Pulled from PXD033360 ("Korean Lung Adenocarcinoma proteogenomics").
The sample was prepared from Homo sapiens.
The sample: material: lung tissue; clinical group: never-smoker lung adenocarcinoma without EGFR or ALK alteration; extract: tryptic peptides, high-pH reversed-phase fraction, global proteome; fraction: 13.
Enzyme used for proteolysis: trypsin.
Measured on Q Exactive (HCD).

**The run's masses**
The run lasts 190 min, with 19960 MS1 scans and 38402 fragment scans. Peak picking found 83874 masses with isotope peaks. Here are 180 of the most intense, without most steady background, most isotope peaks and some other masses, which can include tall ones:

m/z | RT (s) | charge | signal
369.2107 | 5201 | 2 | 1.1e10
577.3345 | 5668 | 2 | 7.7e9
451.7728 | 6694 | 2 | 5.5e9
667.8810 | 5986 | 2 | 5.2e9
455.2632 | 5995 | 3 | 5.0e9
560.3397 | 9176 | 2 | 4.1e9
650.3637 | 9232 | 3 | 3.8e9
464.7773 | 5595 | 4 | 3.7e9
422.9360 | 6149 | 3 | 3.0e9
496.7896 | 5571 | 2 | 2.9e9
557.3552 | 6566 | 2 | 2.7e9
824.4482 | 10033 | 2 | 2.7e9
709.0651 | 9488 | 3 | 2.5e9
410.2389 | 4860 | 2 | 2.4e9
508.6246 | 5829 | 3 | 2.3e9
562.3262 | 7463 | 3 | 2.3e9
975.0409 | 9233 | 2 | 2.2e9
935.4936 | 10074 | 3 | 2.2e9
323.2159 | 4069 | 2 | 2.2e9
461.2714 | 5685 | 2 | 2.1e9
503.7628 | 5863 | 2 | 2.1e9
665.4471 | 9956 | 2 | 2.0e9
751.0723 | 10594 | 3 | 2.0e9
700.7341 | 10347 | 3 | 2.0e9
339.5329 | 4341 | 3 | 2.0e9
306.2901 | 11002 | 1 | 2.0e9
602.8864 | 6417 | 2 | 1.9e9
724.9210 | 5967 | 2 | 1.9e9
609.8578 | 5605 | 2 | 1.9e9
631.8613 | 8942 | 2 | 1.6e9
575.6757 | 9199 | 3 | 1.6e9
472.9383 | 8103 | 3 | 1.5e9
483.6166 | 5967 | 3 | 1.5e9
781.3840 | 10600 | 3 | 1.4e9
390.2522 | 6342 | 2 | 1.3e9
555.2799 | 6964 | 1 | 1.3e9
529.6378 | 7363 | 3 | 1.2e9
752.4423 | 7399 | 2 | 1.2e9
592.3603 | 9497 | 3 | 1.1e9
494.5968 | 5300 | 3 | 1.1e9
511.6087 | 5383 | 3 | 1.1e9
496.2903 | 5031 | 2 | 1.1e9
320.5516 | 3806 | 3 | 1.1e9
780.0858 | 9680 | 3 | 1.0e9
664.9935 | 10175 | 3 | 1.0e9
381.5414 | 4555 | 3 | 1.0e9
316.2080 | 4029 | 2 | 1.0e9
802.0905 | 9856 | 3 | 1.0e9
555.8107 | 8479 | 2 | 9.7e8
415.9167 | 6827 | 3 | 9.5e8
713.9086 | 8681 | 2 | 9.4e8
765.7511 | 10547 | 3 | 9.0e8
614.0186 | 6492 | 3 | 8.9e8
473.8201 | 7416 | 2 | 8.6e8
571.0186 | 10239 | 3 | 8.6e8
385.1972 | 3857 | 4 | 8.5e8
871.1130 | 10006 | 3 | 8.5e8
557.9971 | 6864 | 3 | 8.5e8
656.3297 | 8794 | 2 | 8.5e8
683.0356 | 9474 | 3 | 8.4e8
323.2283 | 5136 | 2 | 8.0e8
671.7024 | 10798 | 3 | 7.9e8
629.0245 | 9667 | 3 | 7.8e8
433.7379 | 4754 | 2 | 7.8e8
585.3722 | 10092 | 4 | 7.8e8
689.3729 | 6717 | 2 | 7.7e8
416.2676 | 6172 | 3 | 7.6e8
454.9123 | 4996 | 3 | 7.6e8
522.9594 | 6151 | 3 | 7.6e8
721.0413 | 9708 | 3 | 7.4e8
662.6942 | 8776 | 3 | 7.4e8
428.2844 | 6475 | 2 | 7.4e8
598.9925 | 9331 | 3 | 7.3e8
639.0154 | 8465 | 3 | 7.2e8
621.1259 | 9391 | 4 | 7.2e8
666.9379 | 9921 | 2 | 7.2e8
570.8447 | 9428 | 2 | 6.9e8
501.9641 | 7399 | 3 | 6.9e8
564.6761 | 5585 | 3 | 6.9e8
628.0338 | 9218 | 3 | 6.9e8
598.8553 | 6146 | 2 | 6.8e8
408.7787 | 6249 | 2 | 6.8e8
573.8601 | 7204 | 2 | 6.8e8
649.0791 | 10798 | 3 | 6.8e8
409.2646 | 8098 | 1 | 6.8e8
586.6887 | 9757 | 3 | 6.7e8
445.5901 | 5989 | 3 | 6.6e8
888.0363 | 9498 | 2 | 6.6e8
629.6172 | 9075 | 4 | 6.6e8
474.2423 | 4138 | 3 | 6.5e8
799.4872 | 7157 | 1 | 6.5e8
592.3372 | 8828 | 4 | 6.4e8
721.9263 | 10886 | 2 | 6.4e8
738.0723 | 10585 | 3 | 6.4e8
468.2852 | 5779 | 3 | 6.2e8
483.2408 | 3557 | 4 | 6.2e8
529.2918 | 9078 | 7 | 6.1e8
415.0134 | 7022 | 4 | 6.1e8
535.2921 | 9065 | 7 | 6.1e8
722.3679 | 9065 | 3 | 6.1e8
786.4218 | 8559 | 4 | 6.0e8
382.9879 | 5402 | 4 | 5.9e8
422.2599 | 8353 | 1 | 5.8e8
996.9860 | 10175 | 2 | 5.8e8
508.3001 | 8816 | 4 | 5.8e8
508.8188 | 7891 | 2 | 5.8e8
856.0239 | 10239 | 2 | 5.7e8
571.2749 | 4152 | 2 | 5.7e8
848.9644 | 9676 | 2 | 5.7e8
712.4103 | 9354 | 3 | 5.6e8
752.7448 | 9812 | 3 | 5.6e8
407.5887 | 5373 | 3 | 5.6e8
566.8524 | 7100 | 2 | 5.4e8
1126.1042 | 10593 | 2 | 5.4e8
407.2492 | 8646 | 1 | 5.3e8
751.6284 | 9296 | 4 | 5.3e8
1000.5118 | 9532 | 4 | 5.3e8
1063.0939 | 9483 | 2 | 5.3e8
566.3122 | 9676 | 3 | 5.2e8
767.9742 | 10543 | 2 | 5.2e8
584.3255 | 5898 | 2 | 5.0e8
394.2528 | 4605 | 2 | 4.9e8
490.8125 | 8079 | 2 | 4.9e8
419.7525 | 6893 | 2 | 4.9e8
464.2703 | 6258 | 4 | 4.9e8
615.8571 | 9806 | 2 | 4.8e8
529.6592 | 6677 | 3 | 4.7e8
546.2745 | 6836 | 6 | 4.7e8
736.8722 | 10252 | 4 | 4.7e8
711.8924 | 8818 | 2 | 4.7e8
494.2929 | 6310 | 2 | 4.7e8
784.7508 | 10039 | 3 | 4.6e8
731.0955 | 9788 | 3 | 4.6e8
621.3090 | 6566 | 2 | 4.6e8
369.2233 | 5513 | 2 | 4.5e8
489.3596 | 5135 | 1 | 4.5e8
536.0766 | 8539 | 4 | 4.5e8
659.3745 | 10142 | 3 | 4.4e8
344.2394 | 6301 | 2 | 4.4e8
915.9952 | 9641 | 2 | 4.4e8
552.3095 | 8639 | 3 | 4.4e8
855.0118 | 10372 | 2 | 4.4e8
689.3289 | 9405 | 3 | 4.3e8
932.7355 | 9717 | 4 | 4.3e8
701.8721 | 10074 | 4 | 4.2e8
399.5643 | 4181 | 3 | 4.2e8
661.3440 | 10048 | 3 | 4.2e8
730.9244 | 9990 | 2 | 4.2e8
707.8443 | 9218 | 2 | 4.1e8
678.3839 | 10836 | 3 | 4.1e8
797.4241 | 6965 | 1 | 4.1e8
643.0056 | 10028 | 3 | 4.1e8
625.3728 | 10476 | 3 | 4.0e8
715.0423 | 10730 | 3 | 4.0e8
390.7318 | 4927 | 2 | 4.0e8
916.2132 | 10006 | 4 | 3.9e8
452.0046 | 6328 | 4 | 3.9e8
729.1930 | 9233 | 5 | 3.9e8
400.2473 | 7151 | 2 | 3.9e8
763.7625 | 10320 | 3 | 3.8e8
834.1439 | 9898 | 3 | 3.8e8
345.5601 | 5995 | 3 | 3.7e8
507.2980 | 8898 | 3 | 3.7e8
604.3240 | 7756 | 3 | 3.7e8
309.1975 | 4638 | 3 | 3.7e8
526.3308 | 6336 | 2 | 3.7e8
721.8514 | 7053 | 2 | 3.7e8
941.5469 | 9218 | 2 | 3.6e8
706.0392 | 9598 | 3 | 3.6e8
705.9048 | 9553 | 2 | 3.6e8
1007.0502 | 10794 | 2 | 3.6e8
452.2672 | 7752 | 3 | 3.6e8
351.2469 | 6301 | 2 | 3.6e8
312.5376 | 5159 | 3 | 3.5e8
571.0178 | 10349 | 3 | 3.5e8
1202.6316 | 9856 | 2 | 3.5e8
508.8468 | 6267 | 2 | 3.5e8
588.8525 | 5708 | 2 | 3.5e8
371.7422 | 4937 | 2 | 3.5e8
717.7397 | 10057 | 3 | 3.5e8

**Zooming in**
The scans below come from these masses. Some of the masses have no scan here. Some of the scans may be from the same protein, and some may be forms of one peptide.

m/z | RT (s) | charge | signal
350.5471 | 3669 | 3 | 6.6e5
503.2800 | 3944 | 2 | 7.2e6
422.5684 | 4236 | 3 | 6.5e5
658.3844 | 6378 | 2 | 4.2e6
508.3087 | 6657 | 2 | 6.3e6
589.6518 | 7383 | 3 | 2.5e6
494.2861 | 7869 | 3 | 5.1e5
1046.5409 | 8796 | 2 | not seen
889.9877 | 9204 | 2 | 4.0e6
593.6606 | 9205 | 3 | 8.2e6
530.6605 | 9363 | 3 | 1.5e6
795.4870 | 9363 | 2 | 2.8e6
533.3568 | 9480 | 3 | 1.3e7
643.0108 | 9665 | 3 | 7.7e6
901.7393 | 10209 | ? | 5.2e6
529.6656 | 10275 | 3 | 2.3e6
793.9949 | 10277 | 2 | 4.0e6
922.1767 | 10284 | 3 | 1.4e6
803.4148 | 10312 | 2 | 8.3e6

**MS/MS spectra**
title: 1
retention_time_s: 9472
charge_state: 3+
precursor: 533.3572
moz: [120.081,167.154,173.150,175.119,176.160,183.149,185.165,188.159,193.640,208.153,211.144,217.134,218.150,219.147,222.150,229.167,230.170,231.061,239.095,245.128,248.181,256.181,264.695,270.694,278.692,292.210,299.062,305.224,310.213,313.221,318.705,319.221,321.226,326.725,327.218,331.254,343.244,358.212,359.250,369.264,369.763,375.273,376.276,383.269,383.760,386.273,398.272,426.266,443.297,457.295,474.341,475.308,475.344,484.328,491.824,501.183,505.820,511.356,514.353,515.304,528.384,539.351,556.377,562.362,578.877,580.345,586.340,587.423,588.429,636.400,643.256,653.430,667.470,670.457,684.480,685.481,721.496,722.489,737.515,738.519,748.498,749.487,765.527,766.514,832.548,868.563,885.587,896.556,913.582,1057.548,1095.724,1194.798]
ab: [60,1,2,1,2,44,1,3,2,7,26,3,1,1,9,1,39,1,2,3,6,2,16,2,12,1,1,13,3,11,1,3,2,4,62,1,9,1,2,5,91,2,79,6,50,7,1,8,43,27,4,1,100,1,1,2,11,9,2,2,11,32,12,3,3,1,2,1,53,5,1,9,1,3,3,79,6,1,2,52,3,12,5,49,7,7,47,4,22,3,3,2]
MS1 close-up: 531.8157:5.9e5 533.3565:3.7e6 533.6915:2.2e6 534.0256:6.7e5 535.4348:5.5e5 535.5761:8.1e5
Fragment annotation: y1 (376.276), y2 (475.344), y3 (588.429), y4 (685.481), y4^2 (343.244), y5 (832.548), b1 (386.273), b1^2 (193.640), b2 (443.297), b2^2 (222.150), b3 (556.377), b3^2 (278.692), b4 (653.430), b4^2 (327.218), b5 (766.514), b5^2 (383.760), b6 (913.582), b6^2 (457.295), b7^2 (505.820), b8^2 (562.362), y1-17 (359.250), y4-18 (667.470), b2-17 (426.266), b3-17 (539.351), b4-17 (636.400), b4-17^2 (318.705), b5-18 (748.498), b5-17 (749.487), b6-17 (896.556), a3 (528.384), a5 (738.519), a6 (885.587), internal LP-28 (183.149), internal LP (211.144), internal FP-28 (217.134), internal FP (245.128), internal PLV (310.213), internal PLF (358.212), immonium F (120.081), whole tag (230.170)
Proposed sequence: (tmt)-RGLPLFPLVK(tmt)
Match probability: 99%
Other possibilities: n/a

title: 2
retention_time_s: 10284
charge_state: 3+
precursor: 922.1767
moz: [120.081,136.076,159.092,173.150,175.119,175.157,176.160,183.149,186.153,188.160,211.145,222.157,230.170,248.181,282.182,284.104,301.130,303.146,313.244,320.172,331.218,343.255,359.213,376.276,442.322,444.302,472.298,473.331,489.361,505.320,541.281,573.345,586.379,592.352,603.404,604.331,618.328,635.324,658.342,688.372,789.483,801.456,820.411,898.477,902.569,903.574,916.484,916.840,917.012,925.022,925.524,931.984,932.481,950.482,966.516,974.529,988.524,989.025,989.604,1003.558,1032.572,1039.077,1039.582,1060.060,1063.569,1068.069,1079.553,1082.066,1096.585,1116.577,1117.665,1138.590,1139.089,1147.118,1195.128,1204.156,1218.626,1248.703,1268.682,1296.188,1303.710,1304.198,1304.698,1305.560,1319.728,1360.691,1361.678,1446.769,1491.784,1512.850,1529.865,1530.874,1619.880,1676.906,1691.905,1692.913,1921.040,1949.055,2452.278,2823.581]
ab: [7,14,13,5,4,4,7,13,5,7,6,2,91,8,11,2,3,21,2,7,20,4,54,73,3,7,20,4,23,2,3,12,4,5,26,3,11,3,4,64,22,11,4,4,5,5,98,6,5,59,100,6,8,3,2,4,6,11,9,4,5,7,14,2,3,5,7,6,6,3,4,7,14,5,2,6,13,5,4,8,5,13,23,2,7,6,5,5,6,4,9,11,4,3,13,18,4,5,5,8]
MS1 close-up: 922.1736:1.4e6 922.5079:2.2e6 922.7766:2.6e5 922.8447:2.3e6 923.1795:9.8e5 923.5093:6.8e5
Fragment annotation: y1 (376.276), y2 (489.361), y3 (603.404), y4 (789.483), y5 (902.569), y6 (989.604), y7 (1117.665), y8 (1248.703), y9 (1319.728), y11 (1529.865), y13^2 (925.022), y15^2 (1039.077), y16^2 (1096.585), y17^2 (1147.118), b1 (359.213), b2 (472.298), b3 (573.345), b4 (688.372), b5 (801.456), b6 (916.484), b7 (1079.553), b8^2 (618.328), b14^2 (931.984), b15^2 (988.524), b17^2 (1138.590), b18^2 (1195.128), y3-17 (586.379), y11-17 (1512.850), b6-18 (898.477), b8-17 (1218.626), b9-17^2 (658.342), a1 (331.218), a2 (444.302), internal PI-28 (183.149), internal PI (211.145), internal PIA (282.182), internal WN (301.130), internal YR (320.172), internal PIAMQ (541.281), immonium Y (136.076), immonium W (159.092), whole tag (230.170), y5 iso1 (903.574), y13^2 iso1 (925.524), b14^2 iso1 (932.481), b15^2 iso1 (989.025), y15^2 iso1 (1039.582), b17^2 iso1 (1139.089), y11 iso1 (1530.874)
Proposed sequence: (tmt)-ELTDLDYRPIAMQSLWNIK(tmt)
Match probability: 99%
Other possibilities: n/a

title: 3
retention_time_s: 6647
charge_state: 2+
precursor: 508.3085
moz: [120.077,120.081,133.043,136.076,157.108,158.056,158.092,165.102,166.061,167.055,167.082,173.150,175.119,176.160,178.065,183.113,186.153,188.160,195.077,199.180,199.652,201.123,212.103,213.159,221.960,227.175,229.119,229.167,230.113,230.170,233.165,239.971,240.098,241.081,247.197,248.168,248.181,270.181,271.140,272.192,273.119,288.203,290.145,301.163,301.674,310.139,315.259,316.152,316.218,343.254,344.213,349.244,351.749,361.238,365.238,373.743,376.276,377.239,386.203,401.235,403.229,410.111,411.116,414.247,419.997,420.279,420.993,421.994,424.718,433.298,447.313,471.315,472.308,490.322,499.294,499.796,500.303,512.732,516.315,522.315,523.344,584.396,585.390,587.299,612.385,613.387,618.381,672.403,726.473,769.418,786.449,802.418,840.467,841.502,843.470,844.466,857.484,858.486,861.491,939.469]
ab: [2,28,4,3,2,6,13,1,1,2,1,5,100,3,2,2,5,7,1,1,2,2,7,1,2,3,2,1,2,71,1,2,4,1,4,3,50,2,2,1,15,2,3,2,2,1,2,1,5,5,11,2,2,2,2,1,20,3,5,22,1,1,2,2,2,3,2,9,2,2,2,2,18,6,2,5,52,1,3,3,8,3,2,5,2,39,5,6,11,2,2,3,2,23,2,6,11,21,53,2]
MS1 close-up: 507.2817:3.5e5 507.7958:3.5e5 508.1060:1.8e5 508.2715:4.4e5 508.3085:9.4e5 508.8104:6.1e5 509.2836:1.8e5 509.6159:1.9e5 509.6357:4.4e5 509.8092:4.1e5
Fragment annotation: y1 (175.119), y2 (290.145), y3 (403.229), y4 (516.315), y6 (672.403), b1 (344.213), b2 (401.235), b3 (500.303), b4 (613.387), b5 (726.473), b6 (841.502), y1-18 (157.108), y1-17 (158.092), y2-17 (273.119), y3-17 (386.203), a1 (316.218), a3 (472.308), a4 (585.390), prec-17^2 (499.796), internal LL-28 (199.180), internal LD-28 (201.123), internal VL (213.159), internal LL (227.175), internal LD (229.119), internal GVL (270.181), whole tag (230.170)
Proposed sequence: (tmt)-NGVLLDR
Match probability: 99%
Other possibilities: n/a

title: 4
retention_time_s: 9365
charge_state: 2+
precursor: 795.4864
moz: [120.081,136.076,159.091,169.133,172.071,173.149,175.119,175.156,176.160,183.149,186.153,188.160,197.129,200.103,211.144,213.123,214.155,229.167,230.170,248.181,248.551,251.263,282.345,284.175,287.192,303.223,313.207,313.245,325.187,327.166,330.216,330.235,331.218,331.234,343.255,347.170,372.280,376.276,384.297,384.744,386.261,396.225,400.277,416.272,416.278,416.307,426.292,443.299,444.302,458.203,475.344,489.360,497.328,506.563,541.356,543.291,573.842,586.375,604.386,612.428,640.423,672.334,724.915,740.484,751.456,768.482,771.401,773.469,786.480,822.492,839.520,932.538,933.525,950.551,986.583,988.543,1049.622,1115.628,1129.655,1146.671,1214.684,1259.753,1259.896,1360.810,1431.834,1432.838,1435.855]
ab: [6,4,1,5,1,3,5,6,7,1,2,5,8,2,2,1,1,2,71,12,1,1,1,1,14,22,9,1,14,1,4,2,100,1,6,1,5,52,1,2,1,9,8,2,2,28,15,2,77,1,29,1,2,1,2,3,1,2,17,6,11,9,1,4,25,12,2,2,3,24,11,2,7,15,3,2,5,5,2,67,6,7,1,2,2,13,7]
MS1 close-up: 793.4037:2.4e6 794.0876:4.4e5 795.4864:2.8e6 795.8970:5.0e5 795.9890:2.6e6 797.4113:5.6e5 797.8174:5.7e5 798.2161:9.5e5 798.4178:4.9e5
Fragment annotation: y1 (376.276), y2 (475.344), y3 (604.386), y4 (751.456), y5 (822.492), y6 (950.551), y7 (1049.622), y8 (1146.671), y8^2 (573.842), y9 (1259.753), b1 (331.218), b2 (444.302), b3 (541.356), b4 (640.423), b5 (768.482), b6 (839.520), b7 (986.583), b8 (1115.628), y3-18 (586.375), y6-18 (932.538), y6-17 (933.525), y8-17 (1129.655), b2-18 (426.292), a1 (303.223), a2 (416.307), a4 (612.428), a5 (740.484), prec-18^2 (786.480), internal PV-28 (169.133), internal IP-28 (183.149), internal PV (197.129), internal QA (200.103), internal IP (211.144), internal PVQ (325.187), internal QAF (347.170), internal PVQA (396.225), internal PVQAF (543.291), internal PVQAFE (672.334), immonium F (120.081), whole tag (230.170)
Proposed sequence: (tmt)-TIPVQAFEVK(tmt)
Match probability: 99%
Other possibilities: n/a

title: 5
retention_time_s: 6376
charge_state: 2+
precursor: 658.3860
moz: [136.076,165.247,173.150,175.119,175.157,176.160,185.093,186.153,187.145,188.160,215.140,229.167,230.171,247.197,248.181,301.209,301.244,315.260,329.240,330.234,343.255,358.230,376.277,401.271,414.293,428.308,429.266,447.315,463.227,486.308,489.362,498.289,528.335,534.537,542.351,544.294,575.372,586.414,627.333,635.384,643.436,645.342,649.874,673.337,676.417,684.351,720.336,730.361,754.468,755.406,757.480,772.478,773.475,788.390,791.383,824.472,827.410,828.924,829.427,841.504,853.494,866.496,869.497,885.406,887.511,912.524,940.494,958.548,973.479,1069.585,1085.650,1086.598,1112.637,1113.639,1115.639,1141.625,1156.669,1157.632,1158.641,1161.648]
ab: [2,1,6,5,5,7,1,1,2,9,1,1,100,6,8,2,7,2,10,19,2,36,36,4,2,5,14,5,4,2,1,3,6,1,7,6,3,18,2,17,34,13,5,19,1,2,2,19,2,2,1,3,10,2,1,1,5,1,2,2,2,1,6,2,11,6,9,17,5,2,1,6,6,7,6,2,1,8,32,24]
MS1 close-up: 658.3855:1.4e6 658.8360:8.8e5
Fragment annotation: y1 (376.277), y2 (447.315), y5 (772.478), y6 (887.511), y7 (958.548), b1 (358.230), b2 (429.266), b3 (544.294), b7 (940.494), y5-18 (754.468), y6-18 (869.497), a1 (330.234), a2 (401.271), prec-17^2 (649.874), whole tag (230.171)
Proposed sequence: (tmt)-QADLPDAK(tmt)
Match probability: 50%
Other possibilities: n/a

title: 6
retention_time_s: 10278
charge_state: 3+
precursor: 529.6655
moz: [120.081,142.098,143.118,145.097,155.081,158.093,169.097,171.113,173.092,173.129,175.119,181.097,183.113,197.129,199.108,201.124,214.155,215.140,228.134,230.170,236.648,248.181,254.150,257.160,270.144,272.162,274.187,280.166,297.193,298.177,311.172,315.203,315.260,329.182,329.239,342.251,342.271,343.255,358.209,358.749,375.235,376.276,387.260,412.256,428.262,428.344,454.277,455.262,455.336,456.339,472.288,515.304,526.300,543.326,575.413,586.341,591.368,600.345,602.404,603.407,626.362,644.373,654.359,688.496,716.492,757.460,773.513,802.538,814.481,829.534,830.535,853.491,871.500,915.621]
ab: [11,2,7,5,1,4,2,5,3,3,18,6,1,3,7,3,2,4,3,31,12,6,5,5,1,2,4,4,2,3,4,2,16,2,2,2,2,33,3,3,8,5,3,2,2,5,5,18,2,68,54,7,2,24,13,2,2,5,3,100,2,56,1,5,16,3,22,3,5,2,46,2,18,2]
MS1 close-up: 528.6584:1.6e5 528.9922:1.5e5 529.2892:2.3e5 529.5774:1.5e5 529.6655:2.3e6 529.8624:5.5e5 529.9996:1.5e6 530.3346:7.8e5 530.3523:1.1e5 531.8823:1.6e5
Fragment annotation: y1 (175.119), y2 (274.187), y3 (375.235), y4 (472.288), y4^2 (236.648), y5 (543.326), y6 (644.373), y7 (757.460), y8 (814.481), y9 (871.500), b1 (343.255), b2 (456.339), b3 (603.407), b4 (716.492), b5 (773.513), b6 (830.535), y1-17 (158.093), y2-17 (257.160), y3-17 (358.209), y4-18 (454.277), y4-17 (455.262), y4-17^2 (228.134), y5-17 (526.300), y6-18 (626.362), y9-18 (853.491), a1 (315.260), a2 (428.344), a3 (575.413), a4 (688.496), a6 (802.538), internal IG-28 (143.118), internal TA-28 (145.097), internal TA-18 (155.081), internal AP (169.097), internal IG (171.113), internal TA (173.092), internal TV-28 (173.129), internal PT-18 (181.097), internal TV-18 (183.113), internal IT-18 (197.129), internal PT (199.108), internal TV (201.124), internal IT (215.140), internal GIT-18 (254.150), internal TAP (270.144), internal GIT (272.162), internal PTV-18 (280.166), internal PTV (298.177), internal GGIT (329.182), immonium F (120.081), whole tag (230.170)
Proposed sequence: (tmt)-ILFIGGITAPTVR
Match probability: 99%
Other possibilities: n/a

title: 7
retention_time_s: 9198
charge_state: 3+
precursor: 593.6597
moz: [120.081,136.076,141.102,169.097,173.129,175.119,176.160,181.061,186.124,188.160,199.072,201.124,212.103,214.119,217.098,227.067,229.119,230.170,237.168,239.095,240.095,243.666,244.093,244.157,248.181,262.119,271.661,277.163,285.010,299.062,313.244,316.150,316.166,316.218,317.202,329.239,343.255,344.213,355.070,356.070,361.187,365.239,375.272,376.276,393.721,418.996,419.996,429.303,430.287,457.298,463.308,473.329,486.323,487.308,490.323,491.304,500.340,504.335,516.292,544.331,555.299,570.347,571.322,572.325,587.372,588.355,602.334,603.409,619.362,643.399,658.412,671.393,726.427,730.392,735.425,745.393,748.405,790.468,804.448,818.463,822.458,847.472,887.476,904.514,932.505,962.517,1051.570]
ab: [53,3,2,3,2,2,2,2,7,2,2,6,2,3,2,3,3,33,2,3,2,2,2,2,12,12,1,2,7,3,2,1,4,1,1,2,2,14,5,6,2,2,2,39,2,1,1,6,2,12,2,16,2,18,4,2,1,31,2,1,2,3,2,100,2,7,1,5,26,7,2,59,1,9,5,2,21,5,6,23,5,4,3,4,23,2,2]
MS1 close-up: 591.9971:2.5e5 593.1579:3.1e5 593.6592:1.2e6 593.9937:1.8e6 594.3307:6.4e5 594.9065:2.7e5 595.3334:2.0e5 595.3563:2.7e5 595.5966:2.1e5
Fragment annotation: y1 (376.276), y2 (504.335), y3 (619.362), y4 (748.405), y5 (847.472), b1 (344.213), b2 (457.298), b3 (572.325), b4 (671.393), b5 (818.463), b6 (932.505), y2-18 (486.323), y2-17 (487.308), y2-17^2 (244.157), y3-17 (602.334), y4-18 (730.392), b3-17 (555.299), a1 (316.218), a2 (429.303), a3 (544.331), a4 (643.399), a5 (790.468), a6 (904.514), internal NV-28 (186.124), internal ID-28 (201.124), internal NV (214.119), internal ID (229.119), internal DQ (244.093), internal FN (262.119), internal VFN (361.187), immonium F (120.081), whole tag (230.170)
Proposed sequence: (tmt)-NIDVFNVEDQK(tmt)
Match probability: 99%
Other possibilities: n/a

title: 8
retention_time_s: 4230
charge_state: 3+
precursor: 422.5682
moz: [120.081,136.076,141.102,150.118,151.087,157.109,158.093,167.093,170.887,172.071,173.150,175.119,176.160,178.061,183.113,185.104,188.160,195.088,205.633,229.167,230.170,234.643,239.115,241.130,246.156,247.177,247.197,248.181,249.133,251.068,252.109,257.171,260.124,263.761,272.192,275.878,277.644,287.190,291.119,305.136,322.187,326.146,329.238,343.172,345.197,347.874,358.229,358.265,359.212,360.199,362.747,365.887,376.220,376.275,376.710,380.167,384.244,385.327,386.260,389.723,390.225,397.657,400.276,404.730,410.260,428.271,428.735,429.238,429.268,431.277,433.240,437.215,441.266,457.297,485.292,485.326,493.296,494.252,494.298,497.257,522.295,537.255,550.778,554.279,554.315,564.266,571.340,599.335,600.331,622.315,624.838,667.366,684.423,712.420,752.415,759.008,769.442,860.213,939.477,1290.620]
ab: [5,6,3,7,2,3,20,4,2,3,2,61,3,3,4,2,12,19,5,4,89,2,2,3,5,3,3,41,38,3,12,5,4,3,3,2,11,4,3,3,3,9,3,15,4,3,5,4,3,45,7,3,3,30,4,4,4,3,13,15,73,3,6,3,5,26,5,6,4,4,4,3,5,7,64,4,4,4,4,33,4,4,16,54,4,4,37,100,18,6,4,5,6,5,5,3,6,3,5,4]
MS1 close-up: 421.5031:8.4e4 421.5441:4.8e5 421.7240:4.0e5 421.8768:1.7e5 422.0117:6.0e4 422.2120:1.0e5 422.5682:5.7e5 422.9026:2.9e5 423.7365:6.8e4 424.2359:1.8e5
Fragment annotation: y1 (175.119), y2 (246.156), y3 (360.199), y4 (497.257), y4^2 (249.133), y5 (554.279), y5^2 (277.644), y6 (667.366), y9 (939.477), b2 (428.271), b3 (485.292), b4 (599.335), b5 (712.420), b6 (769.442), y1-18 (157.109), y1-17 (158.093), y3-17 (343.172), y5-17 (537.255), b2-18 (410.260), b6-17 (752.415), a2 (400.276), a3 (457.297), a4 (571.340), a5 (684.423), internal GH-28 (167.093), internal GN (172.071), internal GH (195.088), internal HN (252.109), internal GHNA (380.167), whole tag (230.170)
Proposed sequence: (tmt)-PTGNLGHNAR
Match probability: 99%
Other possibilities: n/a

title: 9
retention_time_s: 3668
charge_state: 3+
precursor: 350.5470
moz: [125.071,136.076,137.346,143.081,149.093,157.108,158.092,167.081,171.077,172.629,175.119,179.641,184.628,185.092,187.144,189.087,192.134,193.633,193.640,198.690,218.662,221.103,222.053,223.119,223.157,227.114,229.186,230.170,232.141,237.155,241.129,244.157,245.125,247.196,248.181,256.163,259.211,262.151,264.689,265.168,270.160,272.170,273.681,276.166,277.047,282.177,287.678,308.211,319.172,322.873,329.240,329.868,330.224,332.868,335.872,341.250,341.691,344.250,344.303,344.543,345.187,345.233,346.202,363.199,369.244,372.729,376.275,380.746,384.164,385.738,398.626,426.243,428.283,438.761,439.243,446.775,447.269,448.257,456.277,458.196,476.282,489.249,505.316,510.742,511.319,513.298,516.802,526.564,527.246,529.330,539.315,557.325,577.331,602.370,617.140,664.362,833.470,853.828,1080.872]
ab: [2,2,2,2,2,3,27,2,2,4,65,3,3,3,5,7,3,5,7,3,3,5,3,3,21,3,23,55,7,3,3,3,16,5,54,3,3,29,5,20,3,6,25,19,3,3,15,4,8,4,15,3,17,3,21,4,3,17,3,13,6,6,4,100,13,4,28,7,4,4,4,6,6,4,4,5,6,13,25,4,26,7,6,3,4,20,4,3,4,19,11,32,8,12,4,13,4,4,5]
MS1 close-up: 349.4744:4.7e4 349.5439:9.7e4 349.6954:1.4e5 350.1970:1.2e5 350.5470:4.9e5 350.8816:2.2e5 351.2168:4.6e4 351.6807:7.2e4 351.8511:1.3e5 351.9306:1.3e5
Fragment annotation: no assignments
Proposed sequence: unassigned

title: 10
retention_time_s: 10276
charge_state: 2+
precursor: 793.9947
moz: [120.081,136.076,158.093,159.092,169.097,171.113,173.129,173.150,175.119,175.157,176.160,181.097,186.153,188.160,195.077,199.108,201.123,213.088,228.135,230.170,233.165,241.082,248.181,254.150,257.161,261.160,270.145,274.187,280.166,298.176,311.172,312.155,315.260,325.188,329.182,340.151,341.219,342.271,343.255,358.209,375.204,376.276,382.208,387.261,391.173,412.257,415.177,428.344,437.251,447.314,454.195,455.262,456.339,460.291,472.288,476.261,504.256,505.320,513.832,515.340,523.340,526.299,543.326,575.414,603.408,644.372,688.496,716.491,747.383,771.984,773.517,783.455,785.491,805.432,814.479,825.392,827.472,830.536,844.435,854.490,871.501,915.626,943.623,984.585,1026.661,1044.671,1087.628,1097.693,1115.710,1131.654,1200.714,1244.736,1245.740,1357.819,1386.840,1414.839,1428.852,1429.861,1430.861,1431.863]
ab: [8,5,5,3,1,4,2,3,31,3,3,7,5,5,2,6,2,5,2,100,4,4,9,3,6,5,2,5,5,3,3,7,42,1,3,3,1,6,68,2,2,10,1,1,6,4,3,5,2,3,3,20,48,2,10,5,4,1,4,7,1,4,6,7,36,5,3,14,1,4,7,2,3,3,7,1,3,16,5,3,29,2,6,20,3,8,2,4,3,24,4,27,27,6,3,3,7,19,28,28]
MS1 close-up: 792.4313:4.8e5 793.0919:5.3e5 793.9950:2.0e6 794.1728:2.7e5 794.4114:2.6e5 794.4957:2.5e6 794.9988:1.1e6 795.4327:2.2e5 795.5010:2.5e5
Same neutral mass as scan 6, in a different charge state and at about the same time. Shared peaks include that scan's b6, y1, y2, y4, y5, y6, y8 and y9.
Fragment annotation: y1 (175.119), y2 (274.187), y4 (472.288), y5 (543.326), y6 (644.372), y8 (814.479), y9 (871.501), y10 (984.585), y11 (1131.654), y12 (1244.736), b1 (343.255), b2 (456.339), b3 (603.408), b4 (716.491), b5 (773.517), b6 (830.536), b7 (943.623), b8 (1044.671), b9 (1115.710), y1-17 (158.093), y2-17 (257.161), y3-17 (358.209), y4-17 (455.262), y5-17 (526.299), b8-18 (1026.661), b9-18 (1097.693), a1 (315.260), a2 (428.344), a3 (575.414), a4 (688.496), a7 (915.626), internal AP (169.097), internal IG (171.113), internal TV-28 (173.129), internal PT-18 (181.097), internal PT (199.108), internal TV (201.123), internal IGG (228.135), internal LF-28 (233.165), internal LF (261.160), internal TAP (270.145), internal PTV-18 (280.166), internal PTV (298.176), internal GGIT (329.182), internal IGGI (341.219), internal FIGG (375.204), immonium F (120.081), whole tag (230.170), y12 iso1 (1245.740)
Proposed sequence: (tmt)-ILFIGGITAPTVR
Match probability: 99%
Other possibilities: n/a

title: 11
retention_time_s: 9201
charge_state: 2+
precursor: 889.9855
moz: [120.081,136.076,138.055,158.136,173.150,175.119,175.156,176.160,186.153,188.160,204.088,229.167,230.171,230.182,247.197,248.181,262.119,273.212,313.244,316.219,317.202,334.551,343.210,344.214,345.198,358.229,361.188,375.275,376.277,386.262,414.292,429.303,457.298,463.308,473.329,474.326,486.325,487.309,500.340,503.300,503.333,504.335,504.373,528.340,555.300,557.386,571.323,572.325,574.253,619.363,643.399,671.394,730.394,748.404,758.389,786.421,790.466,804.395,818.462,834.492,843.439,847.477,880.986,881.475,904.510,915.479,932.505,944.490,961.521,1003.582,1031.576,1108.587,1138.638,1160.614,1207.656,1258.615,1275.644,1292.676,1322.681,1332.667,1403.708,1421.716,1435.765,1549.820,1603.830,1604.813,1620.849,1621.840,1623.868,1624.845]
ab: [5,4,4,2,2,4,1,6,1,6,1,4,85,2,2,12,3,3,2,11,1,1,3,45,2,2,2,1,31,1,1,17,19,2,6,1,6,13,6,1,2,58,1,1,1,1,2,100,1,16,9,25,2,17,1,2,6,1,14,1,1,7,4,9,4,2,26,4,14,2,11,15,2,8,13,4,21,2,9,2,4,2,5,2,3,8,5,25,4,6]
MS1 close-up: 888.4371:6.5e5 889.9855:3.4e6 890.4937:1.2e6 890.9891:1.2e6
The same neutral mass as scan 7, in a different charge state and at about the same time. The peaks in common include that scan's b4, b5, b6, y1, y2, y3, y4 and y5.
Fragment annotation: y1 (376.277), y2 (504.335), y3 (619.363), y4 (748.404), y5 (847.477), y6 (961.521), y7 (1108.587), y8 (1207.656), y9 (1322.681), y10 (1435.765), b1 (344.214), b2 (457.298), b3 (572.325), b4 (671.394), b5 (818.462), b6 (932.505), b7 (1031.576), b8 (1160.614), b9 (1275.644), b10 (1403.708), y2-18 (486.325), y2-17 (487.309), y4-18 (730.394), y6-17 (944.490), b3-17 (555.300), b6-17 (915.479), b9-17 (1258.615), a1 (316.219), a2 (429.303), a4 (643.399), a5 (790.466), a6 (904.510), a7 (1003.582), prec-18^2 (880.986), prec-17^2 (881.475), internal FN (262.119), internal VFN (361.188), immonium F (120.081), whole tag (230.171)
Proposed sequence: (tmt)-NIDVFNVEDQK(tmt)
Match probability: 99%
Other possibilities: n/a

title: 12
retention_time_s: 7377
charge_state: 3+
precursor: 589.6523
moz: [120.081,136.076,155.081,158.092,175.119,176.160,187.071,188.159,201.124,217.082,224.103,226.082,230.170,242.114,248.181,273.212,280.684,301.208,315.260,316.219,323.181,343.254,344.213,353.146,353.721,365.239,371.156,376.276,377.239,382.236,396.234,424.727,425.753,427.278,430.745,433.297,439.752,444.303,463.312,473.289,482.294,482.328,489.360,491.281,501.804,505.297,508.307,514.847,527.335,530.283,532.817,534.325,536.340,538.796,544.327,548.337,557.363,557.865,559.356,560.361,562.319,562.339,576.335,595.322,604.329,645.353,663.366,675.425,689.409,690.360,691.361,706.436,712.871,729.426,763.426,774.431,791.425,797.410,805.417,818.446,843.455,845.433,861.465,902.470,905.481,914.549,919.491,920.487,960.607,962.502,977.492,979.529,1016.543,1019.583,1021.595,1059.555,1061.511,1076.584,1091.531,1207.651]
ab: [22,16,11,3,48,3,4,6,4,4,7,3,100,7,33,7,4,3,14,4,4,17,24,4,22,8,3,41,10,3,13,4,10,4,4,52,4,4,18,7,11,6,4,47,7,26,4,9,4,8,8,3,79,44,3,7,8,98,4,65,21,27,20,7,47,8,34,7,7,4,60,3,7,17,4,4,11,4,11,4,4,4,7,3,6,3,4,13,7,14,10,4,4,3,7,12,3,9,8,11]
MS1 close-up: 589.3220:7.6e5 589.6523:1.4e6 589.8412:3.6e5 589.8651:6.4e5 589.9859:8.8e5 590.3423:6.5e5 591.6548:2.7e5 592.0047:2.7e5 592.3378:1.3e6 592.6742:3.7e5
Fragment annotation: y1 (175.119), y3 (444.303), y5 (706.436), y5^2 (353.721), y8 (979.529), y9 (1076.584), y9^2 (538.796), b1 (344.213), b2 (491.281), b3 (562.319), b4 (691.361), b6 (845.433), b8 (1061.511), y1-17 (158.092), y3-17 (427.278), y5-17 (689.409), y6-17 (818.446), y7-17 (905.481), y8-17 (962.502), y9-17 (1059.555), y9-17^2 (530.283), a1 (316.219), a3 (534.325), a4 (663.366), internal PGS-18 (224.103), internal PGS (242.114), internal EPGS (371.156), immonium F (120.081), immonium Y (136.076), whole tag (230.170)
Proposed sequence: (tmt)-NFAEPGSEVYLRR
Match probability: 99%
Other possibilities: n/a

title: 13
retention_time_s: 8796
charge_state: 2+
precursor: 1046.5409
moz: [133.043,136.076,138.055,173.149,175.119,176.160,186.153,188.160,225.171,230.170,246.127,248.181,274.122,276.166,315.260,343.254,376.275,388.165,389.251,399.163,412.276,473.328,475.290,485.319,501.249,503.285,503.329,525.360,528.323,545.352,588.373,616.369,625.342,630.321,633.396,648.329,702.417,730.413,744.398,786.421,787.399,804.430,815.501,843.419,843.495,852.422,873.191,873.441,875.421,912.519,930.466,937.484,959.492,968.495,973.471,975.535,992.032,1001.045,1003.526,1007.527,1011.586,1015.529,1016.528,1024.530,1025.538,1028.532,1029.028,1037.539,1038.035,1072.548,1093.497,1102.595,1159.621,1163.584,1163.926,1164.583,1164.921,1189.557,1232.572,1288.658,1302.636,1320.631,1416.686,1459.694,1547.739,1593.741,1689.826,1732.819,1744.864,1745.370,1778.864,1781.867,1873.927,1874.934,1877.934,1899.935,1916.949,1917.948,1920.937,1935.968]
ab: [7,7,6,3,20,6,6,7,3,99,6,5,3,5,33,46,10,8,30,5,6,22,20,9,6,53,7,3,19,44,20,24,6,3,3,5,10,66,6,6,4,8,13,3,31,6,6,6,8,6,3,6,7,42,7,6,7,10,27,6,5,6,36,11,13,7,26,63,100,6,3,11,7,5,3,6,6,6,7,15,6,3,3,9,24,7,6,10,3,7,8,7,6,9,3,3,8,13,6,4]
Fragment annotation: y1 (175.119), y2 (276.166), y3 (389.251), y4 (545.352), y7 (804.430), y15^2 (875.421), b1 (343.254), b2 (503.285), b3 (616.369), b4 (730.413), b5 (843.495), b6 (1003.526), b7 (1102.595), b8 (1159.621), b9 (1288.658), b12 (1547.739), b13^2 (852.422), b15^2 (959.492), y4-17 (528.323), y7-18 (786.421), y7-17 (787.399), y9-17 (973.471), y11-17 (1232.572), y13-17 (1459.694), y15-17 (1732.819), b13-18^2 (843.419), a1 (315.260), a2 (475.290), a3 (588.373), a4 (702.417), a5 (815.501), a6 (975.535), prec-18^2 (1037.539), prec-17^2 (1038.035), internal C(cam)L-28 (246.127), internal C(cam)L (274.122), internal C(cam)LN (388.165), internal C(cam)LNI (501.249), immonium C(cam) (133.043), whole tag (230.170)
Proposed sequence: (tmt)-LC(cam)LNIC(cam)VGESGDRLTR
Match probability: 99%
Other possibilities: n/a

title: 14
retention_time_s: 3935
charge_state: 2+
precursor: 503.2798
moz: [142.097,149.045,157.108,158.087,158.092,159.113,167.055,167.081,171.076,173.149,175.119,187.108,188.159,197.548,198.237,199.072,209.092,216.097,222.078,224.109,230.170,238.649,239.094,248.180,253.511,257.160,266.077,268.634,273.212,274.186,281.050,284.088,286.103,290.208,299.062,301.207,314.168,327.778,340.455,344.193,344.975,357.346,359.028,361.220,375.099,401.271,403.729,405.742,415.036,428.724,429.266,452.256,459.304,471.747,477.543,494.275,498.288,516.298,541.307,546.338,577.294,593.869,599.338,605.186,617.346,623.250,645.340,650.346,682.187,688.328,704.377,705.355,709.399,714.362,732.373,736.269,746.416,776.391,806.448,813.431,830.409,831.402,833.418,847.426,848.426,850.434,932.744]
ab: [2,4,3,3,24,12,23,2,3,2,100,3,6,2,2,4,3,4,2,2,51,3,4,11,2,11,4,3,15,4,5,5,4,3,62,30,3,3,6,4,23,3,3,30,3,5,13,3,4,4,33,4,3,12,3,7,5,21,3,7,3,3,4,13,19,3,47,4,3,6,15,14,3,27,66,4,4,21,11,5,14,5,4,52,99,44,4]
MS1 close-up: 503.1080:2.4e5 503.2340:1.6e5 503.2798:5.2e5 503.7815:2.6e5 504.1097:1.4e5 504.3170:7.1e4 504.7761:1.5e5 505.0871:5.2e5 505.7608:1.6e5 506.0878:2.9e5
Fragment annotation: y1 (175.119), y2 (274.186), y3 (361.220), y5 (577.294), y6 (705.355), b1 (301.207), b2 (429.266), b3 (516.298), b4 (645.340), b5 (732.373), y1-18 (157.108), y1-17 (158.092), y2-17 (257.160), y3-17 (344.193), y6-17 (688.328), b3-18 (498.288), b5-18 (714.362), b6-18 (813.431), a1 (273.212), a2 (401.271), a4 (617.346), a5 (704.377), prec-18^2 (494.275), internal SV-28 (159.113), internal SV (187.108), internal QS (216.097), whole tag (230.170)
Proposed sequence: (tmt)-AQSESVR
Match probability: 99%
Other possibilities: n/a

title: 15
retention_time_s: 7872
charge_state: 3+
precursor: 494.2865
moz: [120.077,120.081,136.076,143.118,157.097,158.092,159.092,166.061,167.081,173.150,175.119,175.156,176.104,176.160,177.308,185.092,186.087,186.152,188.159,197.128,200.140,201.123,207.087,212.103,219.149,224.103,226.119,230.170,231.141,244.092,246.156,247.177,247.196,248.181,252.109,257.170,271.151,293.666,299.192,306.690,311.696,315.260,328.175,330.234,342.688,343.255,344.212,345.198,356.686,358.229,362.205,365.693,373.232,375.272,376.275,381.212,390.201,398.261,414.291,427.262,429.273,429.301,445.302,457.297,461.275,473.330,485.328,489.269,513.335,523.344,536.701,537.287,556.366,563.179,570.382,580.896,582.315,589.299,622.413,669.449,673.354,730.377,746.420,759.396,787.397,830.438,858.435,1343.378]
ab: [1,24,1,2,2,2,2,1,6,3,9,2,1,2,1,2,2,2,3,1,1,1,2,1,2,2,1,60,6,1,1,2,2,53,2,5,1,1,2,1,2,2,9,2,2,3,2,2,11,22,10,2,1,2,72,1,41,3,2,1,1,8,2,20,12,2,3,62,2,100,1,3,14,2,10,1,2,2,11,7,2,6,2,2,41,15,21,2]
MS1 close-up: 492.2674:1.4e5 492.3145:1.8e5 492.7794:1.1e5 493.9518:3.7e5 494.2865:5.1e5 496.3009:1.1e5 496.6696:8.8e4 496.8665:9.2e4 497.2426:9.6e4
Fragment annotation: y1 (376.275), y2 (523.344), y3 (622.413), b1 (390.201), b2 (489.269), b4 (673.354), b5 (730.377), b6 (787.397), b7 (858.435), a1 (362.205), a2 (461.275), a7 (830.438), internal PS-28 (157.097), internal PS-18 (167.081), internal PS (185.092), internal GGA (186.087), internal VP (197.128), immonium F (120.081), whole tag (230.170)
Proposed sequence: (tmt)-C(cam)VPSGGAVFK(tmt) selected as M+1
Match probability: 99%
Other possibilities: n/a

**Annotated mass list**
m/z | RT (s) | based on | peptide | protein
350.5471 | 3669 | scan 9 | unknown | -
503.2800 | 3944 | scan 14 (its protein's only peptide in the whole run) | (tmt)-AQSESVR | VASP (rests on one peptide)
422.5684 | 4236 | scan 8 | (tmt)-PTGNLGHNAR | OAS3
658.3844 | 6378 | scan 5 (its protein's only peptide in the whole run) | (tmt)-QADLPDAK(tmt) (only a guess) | PRRT3, if the peptide is right (rests on one peptide)
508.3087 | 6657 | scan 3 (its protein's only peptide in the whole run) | (tmt)-NGVLLDR | IFI44 (rests on one peptide)
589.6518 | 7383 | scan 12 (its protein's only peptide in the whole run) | (tmt)-NFAEPGSEVYLRR | AGL (rests on one peptide)
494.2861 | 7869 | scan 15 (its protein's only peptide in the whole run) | (tmt)-C(cam)VPSGGAVFK(tmt) selected as M+1 | CFAP298 (rests on one peptide)
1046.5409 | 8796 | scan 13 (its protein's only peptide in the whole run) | (tmt)-LC(cam)LNIC(cam)VGESGDRLTR | RPL11 (rests on one peptide)
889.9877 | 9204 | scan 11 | (tmt)-NIDVFNVEDQK(tmt) | GOLM1
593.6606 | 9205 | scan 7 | (tmt)-NIDVFNVEDQK(tmt) | GOLM1
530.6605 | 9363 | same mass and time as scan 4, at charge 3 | (tmt)-TIPVQAFEVK(tmt) | INPPL1
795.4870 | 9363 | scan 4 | (tmt)-TIPVQAFEVK(tmt) | INPPL1
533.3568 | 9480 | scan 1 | (tmt)-RGLPLFPLVK(tmt) | IDE
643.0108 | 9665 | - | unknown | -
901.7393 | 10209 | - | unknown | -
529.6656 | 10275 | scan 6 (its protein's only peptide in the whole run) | (tmt)-ILFIGGITAPTVR | PTDSS1 (rests on one peptide)
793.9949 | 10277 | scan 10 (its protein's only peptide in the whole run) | (tmt)-ILFIGGITAPTVR | PTDSS1 (rests on one peptide)
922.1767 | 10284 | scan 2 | (tmt)-ELTDLDYRPIAMQSLWNIK(tmt) | INPPL1
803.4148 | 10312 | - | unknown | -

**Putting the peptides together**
- Scans 2 and 4: 2 peptides of Phosphatidylinositol 3,4,5-trisphosphate 5-phosphatase 2 (INPPL1, O15357). These scans cover residues 306-315 and 491-509 of its 1258 residues.